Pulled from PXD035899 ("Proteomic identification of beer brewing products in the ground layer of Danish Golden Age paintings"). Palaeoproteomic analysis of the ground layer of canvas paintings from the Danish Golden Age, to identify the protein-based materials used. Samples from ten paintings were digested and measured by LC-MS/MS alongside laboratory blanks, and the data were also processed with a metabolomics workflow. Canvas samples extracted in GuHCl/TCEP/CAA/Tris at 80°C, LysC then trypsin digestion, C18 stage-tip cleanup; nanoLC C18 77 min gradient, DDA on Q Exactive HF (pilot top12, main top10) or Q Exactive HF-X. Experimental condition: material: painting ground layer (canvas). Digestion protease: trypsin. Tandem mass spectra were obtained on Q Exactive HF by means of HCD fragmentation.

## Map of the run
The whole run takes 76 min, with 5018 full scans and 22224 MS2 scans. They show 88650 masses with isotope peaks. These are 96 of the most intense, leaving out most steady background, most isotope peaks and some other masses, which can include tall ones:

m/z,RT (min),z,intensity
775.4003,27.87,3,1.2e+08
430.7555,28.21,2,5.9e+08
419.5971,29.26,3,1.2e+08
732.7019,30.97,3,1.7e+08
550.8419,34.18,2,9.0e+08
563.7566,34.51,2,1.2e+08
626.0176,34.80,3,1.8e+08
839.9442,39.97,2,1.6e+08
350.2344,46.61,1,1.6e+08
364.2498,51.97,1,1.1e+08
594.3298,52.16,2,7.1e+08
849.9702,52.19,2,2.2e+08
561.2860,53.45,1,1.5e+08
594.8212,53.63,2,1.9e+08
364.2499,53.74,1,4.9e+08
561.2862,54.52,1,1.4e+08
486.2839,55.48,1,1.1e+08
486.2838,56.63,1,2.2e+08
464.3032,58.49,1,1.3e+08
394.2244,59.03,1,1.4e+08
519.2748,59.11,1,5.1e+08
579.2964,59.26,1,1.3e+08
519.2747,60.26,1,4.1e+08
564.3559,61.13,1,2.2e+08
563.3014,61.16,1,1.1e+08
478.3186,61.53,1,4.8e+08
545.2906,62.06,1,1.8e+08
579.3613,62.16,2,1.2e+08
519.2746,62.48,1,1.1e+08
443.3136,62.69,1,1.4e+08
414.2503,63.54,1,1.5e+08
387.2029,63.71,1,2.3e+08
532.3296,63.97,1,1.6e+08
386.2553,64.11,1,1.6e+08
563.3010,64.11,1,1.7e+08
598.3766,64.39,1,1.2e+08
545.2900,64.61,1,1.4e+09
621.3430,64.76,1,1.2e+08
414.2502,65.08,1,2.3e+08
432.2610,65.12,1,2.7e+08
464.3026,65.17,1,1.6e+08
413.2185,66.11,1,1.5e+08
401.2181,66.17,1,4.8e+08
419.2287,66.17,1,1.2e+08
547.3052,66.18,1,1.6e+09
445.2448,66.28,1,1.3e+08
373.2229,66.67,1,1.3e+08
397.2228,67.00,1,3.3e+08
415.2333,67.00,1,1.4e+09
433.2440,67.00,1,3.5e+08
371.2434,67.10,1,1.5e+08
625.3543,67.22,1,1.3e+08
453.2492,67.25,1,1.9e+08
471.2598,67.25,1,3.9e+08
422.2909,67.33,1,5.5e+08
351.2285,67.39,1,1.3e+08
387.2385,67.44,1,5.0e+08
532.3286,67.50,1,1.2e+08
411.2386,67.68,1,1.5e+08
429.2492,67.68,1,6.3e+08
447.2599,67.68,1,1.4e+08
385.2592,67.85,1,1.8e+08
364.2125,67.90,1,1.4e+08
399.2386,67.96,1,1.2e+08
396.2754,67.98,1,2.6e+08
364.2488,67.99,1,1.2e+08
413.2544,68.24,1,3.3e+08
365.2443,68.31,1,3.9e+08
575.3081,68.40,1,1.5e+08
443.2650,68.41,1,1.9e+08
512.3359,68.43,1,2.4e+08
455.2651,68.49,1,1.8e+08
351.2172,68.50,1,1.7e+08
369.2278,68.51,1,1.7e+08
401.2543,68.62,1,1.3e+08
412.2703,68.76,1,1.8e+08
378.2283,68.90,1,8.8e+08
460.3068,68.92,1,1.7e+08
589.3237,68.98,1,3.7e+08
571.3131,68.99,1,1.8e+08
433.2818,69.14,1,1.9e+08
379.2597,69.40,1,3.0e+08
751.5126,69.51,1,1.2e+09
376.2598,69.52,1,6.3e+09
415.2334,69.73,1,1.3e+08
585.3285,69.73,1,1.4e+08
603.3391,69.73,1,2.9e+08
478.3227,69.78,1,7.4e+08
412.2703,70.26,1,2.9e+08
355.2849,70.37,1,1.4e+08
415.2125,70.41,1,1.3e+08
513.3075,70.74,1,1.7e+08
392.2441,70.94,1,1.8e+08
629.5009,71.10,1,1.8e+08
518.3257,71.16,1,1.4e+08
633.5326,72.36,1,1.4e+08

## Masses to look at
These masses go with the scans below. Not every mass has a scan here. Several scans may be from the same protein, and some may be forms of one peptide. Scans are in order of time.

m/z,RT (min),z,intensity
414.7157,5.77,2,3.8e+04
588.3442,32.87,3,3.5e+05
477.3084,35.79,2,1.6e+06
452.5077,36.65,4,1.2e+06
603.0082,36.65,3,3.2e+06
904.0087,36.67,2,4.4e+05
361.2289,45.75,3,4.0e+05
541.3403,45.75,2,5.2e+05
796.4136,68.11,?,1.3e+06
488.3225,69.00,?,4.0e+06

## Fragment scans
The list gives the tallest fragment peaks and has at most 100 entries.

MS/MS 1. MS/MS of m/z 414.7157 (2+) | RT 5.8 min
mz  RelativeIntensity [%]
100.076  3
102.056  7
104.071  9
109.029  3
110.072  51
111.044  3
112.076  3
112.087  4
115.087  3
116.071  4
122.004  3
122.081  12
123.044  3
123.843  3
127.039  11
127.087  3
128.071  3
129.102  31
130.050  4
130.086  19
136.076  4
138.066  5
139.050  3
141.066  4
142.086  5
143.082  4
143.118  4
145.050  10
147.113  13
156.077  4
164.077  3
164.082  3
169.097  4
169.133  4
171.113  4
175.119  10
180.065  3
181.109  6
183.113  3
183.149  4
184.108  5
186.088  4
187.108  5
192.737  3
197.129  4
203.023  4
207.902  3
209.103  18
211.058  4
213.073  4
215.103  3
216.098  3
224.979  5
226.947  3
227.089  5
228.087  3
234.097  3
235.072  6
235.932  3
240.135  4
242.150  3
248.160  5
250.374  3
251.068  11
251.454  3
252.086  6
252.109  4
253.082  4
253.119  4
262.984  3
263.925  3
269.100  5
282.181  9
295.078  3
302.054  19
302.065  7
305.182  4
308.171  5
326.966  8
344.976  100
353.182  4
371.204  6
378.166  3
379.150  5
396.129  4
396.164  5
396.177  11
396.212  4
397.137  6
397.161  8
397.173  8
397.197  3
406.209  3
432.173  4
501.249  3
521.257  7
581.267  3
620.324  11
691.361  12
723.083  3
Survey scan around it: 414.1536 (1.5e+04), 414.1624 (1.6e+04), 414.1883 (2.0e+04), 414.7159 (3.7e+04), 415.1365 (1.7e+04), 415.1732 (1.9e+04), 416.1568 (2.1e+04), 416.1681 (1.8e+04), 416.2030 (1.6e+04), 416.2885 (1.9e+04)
Matched peaks:
147.113,y1 +K
248.160,y2 +T
305.182,y3 +G
521.257,y5 +SE
620.324,y6 +V
691.361,y7 +A
209.103,b2 +HA
308.171,b3 +V
581.267,b6 +SEG
129.102,y1-H2O
130.086,y1-NH3
181.109,a2
102.056,Imm-E
110.072,Imm-H
Proposed sequence: HAVSEGTK
Estimated confidence: 99%

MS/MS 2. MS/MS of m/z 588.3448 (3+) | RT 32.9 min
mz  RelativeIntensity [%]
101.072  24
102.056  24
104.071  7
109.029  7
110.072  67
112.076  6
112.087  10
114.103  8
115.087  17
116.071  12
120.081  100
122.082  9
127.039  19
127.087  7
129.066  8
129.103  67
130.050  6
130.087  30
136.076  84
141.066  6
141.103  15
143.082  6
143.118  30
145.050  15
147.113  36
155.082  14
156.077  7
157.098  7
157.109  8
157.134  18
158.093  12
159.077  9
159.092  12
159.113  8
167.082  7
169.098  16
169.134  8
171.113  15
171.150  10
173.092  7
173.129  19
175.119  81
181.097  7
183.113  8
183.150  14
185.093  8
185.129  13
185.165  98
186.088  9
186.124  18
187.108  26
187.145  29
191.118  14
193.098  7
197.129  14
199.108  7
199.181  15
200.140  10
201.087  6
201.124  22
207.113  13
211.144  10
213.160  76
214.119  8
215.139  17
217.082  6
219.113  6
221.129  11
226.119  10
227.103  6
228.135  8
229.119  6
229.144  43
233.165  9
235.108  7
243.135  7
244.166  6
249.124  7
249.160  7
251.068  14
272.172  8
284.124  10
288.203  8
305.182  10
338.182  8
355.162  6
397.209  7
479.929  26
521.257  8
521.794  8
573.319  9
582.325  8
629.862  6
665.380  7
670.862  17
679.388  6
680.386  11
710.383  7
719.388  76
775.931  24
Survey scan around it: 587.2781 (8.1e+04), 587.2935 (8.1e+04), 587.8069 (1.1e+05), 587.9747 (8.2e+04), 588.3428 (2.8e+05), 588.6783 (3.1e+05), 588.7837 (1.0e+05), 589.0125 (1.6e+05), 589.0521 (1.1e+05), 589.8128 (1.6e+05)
Matched peaks:
147.113,y1 +K
305.182,y3 +GT
521.257,y5 +SE
670.862,y13^2
719.388,y14^2 +P
479.929,y14^3
775.931,y15^2 +L
213.160,b2 +LV
129.103,y1-H2O
130.087,y1-NH3
116.071,y2-NH3^2
710.383,y14-H2O^2
185.165,a2
284.124,internal-PGE
397.209,internal-LPGE
102.056,Imm-E
110.072,Imm-H
Proposed sequence: LVLPGELAKHAISEGTK
Estimated confidence: 70%

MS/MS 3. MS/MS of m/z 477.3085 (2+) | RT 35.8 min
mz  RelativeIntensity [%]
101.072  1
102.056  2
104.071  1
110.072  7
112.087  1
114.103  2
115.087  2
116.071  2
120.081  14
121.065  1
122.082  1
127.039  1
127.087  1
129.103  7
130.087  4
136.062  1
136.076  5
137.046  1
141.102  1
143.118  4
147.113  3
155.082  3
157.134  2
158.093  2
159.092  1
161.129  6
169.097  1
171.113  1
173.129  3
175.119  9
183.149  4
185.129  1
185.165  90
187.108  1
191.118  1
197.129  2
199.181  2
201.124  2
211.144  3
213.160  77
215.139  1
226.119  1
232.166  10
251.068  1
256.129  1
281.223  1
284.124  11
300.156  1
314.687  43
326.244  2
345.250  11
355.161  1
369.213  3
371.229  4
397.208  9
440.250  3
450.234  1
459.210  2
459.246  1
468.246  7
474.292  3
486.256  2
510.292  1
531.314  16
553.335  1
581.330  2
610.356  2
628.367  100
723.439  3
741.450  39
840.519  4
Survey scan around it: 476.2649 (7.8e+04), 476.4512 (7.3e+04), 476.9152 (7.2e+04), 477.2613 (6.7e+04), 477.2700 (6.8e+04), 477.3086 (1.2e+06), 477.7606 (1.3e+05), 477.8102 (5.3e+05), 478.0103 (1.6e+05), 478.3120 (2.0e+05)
Matched peaks: none made
Proposed sequence: no confident match

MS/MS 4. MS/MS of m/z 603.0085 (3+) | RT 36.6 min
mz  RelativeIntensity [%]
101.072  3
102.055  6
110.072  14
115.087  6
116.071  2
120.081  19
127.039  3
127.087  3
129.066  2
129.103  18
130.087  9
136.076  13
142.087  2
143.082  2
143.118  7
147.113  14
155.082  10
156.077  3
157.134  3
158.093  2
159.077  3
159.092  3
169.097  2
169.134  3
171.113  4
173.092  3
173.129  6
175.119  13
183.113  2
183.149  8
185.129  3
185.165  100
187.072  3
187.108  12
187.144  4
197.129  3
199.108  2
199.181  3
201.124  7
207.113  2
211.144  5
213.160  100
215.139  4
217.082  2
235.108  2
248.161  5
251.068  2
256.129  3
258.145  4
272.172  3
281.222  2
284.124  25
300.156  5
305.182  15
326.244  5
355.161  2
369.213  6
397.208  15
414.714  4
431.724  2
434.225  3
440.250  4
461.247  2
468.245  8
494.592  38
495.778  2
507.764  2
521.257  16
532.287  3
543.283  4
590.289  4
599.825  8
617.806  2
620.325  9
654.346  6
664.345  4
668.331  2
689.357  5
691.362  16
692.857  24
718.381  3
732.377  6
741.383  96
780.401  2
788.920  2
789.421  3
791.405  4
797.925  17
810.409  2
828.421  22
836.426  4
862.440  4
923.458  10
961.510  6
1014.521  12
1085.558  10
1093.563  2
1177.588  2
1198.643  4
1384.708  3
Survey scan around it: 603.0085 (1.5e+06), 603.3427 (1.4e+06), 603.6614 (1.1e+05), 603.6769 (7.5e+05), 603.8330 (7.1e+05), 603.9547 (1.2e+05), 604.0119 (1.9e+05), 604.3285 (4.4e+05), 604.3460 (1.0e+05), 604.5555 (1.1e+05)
Compared with scan 1, this peptide measures about 978.59 Da heavier. The peaks in common include scan 1's y1, y2, y3, y5, y6 and y7.
Matched peaks:
147.113,y1 +K
248.161,y2 +T
305.182,y3 +G
434.225,y4 +E
521.257,y5 +S
620.325,y6 +V
691.362,y7 +A
828.421,y8 +H
414.714,y8^2
1014.521,y9 +K(cm)
507.764,y9^2
1085.558,y10 +A
543.283,y10^2
1198.643,y11 +L
599.825,y11^2
664.345,y12^2 +E
1384.708,y13 +G
692.857,y13^2
741.383,y14^2 +P
494.592,y14^3
797.925,y15^2 +L
532.287,y15^3
213.160,b2 +LV
326.244,b3 +L
129.103,y1-H2O
130.087,y1-NH3
116.071,y2-NH3^2
810.409,y8-H2O
732.377,y14-H2O^2
788.920,y15-H2O^2
185.165,a2
127.087,internal-PG-CO
143.118,internal-AV-CO
155.082,internal-PG
157.134,internal-LA-CO
159.077,internal-GT
169.097,internal-VS-H2O
171.113,internal-AV
183.149,internal-LP-CO
185.129,internal-LA
187.072,internal-GE
187.108,internal-VS
211.144,internal-LP
217.082,internal-SE
258.145,internal-AK(cm)
284.124,internal-PGE
300.156,internal-GEL
397.208,internal-LPGE
468.245,internal-PGELA
654.346,internal-PGELAK(cm)
102.055,Imm-E
110.072,Imm-H
789.421,y15-H2O^2 M+1
Proposed sequence: LVLPGELAK(cm)HAVSEGTK
Estimated confidence: 75%

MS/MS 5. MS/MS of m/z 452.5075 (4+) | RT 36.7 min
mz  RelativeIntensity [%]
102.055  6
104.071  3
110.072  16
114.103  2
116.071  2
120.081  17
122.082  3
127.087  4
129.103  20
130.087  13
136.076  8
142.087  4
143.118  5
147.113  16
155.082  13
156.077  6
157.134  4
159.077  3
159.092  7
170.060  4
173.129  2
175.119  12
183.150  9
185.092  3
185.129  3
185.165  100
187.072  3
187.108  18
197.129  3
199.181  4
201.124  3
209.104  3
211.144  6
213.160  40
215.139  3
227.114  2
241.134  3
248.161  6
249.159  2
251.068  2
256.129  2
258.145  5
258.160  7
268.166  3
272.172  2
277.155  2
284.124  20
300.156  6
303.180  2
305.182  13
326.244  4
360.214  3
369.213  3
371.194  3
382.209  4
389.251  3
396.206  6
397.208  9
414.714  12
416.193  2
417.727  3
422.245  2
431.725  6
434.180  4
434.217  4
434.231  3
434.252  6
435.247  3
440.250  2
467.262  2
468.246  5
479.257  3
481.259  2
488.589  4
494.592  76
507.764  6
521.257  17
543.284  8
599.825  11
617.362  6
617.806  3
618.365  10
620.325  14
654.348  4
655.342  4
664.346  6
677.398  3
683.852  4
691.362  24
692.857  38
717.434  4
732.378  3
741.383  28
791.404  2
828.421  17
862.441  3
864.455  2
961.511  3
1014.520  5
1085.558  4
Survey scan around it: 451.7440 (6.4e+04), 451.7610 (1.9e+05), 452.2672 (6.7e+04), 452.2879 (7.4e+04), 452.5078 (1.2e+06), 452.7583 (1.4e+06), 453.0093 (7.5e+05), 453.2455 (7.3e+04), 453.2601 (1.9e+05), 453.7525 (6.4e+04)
Relative to scan 1, this peptide measures about 978.58 Da heavier. Shared peaks include scan 1's y1, y2, y3, y5, y6 and y7.
Matched peaks:
147.113,y1 +K
248.161,y2 +T
305.182,y3 +G
521.257,y5 +SE
620.325,y6 +V
691.362,y7 +A
828.421,y8 +H
414.714,y8^2
1014.520,y9 +K(cm)
507.764,y9^2
1085.558,y10 +A
543.284,y10^2
599.825,y11^2 +L
664.346,y12^2 +E
692.857,y13^2 +G
741.383,y14^2 +P
494.592,y14^3
371.194,y14^4
213.160,b2 +LV
326.244,b3 +L
129.103,y1-H2O
130.087,y1-NH3
116.071,y2-NH3^2
209.104,y4-NH3^2
655.342,y12-H2O^2
683.852,y13-H2O^2
732.378,y14-H2O^2
185.165,a2
127.087,internal-PG-CO
155.082,internal-PG
157.134,internal-LA-CO
159.077,internal-GT
183.150,internal-LP-CO
185.129,internal-LA
187.072,internal-GE
187.108,internal-VS
211.144,internal-LP
258.145,internal-AK(cm)
268.166,internal-LPG
284.124,internal-PGE
300.156,internal-GEL
397.208,internal-LPGE
468.246,internal-PGELA
654.348,internal-PGELAK(cm)
102.055,Imm-E
110.072,Imm-H
Proposed sequence: LVLPGELAK(cm)HAVSEGTK
Estimated confidence: 75%

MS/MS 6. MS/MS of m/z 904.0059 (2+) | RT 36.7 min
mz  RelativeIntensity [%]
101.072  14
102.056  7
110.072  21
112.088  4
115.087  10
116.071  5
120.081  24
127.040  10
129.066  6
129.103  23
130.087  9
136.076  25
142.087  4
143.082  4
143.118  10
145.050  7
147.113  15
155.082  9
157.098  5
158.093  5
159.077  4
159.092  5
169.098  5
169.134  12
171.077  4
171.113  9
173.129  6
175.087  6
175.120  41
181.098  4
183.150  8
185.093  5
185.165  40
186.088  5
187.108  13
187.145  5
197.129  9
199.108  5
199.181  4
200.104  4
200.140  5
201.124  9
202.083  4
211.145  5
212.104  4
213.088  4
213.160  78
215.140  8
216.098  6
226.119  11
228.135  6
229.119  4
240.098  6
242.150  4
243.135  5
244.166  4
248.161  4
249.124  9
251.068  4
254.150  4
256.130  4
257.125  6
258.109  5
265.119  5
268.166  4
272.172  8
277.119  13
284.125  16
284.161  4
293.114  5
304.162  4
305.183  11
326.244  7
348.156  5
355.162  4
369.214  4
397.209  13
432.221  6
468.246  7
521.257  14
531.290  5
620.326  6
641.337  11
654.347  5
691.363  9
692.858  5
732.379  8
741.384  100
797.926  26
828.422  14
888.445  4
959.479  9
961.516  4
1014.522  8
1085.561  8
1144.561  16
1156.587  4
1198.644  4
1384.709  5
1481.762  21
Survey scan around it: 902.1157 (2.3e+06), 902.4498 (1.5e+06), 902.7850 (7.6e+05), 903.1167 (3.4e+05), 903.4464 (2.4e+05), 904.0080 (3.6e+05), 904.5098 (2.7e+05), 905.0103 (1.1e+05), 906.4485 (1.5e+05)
Against scan 1, the neutral mass is about 978.58 Da heavier. Shared peaks include scan 1's y1, y2, y3, y5, y6 and y7.
Matched peaks:
147.113,y1 +K
248.161,y2 +T
305.183,y3 +G
521.257,y5 +SE
620.326,y6 +V
691.363,y7 +A
828.422,y8 +H
1014.522,y9 +K(cm)
1085.561,y10 +A
1198.644,y11 +L
1384.709,y13 +GE
692.858,y13^2
1481.762,y14 +P
741.384,y14^2
797.926,y15^2 +L
213.160,b2 +LV
326.244,b3 +L
129.103,y1-H2O
130.087,y1-NH3
732.379,y14-H2O^2
185.165,a2
143.118,internal-AV-CO
155.082,internal-PG
159.077,internal-GT
169.098,internal-VS-H2O
171.113,internal-AV
183.150,internal-LP-CO
187.108,internal-VS
211.145,internal-LP
215.140,internal-EL-CO
243.135,internal-EL
268.166,internal-LPG
284.125,internal-PGE
397.209,internal-LPGE
468.246,internal-PGELA
654.347,internal-PGELAK(cm)
102.056,Imm-E
110.072,Imm-H
Proposed sequence: LVLPGELAK(cm)HAVSEGTK
Estimated confidence: 75%

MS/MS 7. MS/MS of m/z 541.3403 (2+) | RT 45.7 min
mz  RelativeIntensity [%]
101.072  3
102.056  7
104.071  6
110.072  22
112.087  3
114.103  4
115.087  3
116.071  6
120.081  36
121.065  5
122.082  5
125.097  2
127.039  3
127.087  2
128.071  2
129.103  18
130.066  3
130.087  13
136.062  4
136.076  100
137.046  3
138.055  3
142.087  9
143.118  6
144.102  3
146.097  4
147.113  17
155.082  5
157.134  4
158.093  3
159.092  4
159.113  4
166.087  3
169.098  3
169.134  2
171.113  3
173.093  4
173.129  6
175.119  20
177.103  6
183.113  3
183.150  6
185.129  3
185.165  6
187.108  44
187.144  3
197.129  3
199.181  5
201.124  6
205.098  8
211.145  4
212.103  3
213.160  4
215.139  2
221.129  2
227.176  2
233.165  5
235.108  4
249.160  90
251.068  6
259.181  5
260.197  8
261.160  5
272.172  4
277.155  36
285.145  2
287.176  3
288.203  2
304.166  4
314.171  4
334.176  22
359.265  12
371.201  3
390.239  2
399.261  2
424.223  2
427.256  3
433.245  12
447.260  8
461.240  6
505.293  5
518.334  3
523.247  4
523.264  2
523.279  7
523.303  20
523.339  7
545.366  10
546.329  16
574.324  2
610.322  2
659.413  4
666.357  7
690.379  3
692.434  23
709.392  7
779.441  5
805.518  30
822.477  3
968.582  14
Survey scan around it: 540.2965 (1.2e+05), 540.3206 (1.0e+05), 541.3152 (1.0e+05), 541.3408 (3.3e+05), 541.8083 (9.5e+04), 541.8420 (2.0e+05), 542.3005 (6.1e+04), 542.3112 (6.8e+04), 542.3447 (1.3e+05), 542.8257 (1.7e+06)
Matched peaks:
147.113,y1 +K
260.197,y2 +L
359.265,y3 +V
545.366,y4 +K(cm)
692.434,y5 +F
805.518,y6 +I
968.582,y7 +Y
277.155,b2 +IY
390.239,b3 +I
822.477,b6 +FK(cm)V
129.103,y1-H2O
130.087,y1-NH3
249.160,a2
185.165,internal-VL-CO
213.160,internal-VL
233.165,internal-IF-CO
261.160,internal-IF
334.176,internal-FK(cm)
399.261,internal-K(cm)VL
424.223,internal-YIF
433.245,internal-FK(cm)V
447.260,internal-IFK(cm)
546.329,internal-IFK(cm)V
610.322,internal-YIFK(cm)
120.081,Imm-F
136.076,Imm-Y
Proposed sequence: IYIFK(cm)VLK
Estimated confidence: 35%
Competing matches: LYIFK(cm)VLK, 35%
The sequence fits with Ile and with Leu.

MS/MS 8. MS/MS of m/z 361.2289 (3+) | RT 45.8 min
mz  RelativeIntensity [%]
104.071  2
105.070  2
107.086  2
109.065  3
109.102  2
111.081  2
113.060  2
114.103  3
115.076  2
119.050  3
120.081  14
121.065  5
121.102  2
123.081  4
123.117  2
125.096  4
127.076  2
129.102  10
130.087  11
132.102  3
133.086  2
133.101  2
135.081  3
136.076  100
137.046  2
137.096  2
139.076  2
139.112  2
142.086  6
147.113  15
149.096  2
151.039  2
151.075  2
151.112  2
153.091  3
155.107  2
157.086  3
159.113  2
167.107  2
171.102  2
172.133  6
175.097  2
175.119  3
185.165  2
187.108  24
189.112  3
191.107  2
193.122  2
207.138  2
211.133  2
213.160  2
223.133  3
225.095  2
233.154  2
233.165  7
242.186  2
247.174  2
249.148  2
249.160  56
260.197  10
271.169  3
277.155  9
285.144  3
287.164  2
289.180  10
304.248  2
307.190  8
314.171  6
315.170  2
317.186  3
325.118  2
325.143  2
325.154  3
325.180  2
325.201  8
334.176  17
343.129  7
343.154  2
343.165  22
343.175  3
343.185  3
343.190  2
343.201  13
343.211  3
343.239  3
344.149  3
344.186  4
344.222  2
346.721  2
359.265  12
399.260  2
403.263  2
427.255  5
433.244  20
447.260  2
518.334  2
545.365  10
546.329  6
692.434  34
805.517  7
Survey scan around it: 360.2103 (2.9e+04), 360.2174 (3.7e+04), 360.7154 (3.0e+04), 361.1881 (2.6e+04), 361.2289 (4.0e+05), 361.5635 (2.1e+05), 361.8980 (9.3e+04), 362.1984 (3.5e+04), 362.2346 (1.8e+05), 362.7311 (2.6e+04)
Matched peaks:
147.113,y1 +K
260.197,y2 +L
359.265,y3 +V
545.365,y4 +K(cm)
692.434,y5 +F
346.721,y5^2
805.517,y6 +I
403.263,y6^2
277.155,b2 +IY
129.102,y1-H2O
130.087,y1-NH3
242.186,y2-H2O
249.160,a2
185.165,internal-VL-CO
213.160,internal-VL
334.176,internal-FK(cm)
399.260,internal-K(cm)VL
433.244,internal-FK(cm)V
447.260,internal-IFK(cm)
546.329,internal-IFK(cm)V
120.081,Imm-F
136.076,Imm-Y
Proposed sequence: IYIFK(cm)VLK
Estimated confidence: 35%
Competing matches: LYIFK(cm)VLK, 35%
The sequence fits with Ile and with Leu.

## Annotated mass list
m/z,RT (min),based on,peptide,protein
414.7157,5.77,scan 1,HAVSEGTK,Histone H2B.2 (P05621) (or a close relative)
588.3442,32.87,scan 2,LVLPGELAKHAISEGTK (uncertain),-
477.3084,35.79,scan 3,unlabelled,-
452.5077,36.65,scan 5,LVLPGELAK(cm)HAVSEGTK (uncertain),"Histone H2B.2 (P05621) (or a close relative), if the peptide is right"
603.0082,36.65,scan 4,LVLPGELAK(cm)HAVSEGTK (uncertain),"Histone H2B.2 (P05621) (or a close relative), if the peptide is right"
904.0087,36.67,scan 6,LVLPGELAK(cm)HAVSEGTK (uncertain),"Histone H2B.2 (P05621) (or a close relative), if the peptide is right"
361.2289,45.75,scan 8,IYIFK(cm)VLK (only a guess),"Histone H2B.2 (P05621) (or a close relative), if the peptide is right"
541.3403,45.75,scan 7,IYIFK(cm)VLK (only a guess),"Histone H2B.2 (P05621) (or a close relative), if the peptide is right"
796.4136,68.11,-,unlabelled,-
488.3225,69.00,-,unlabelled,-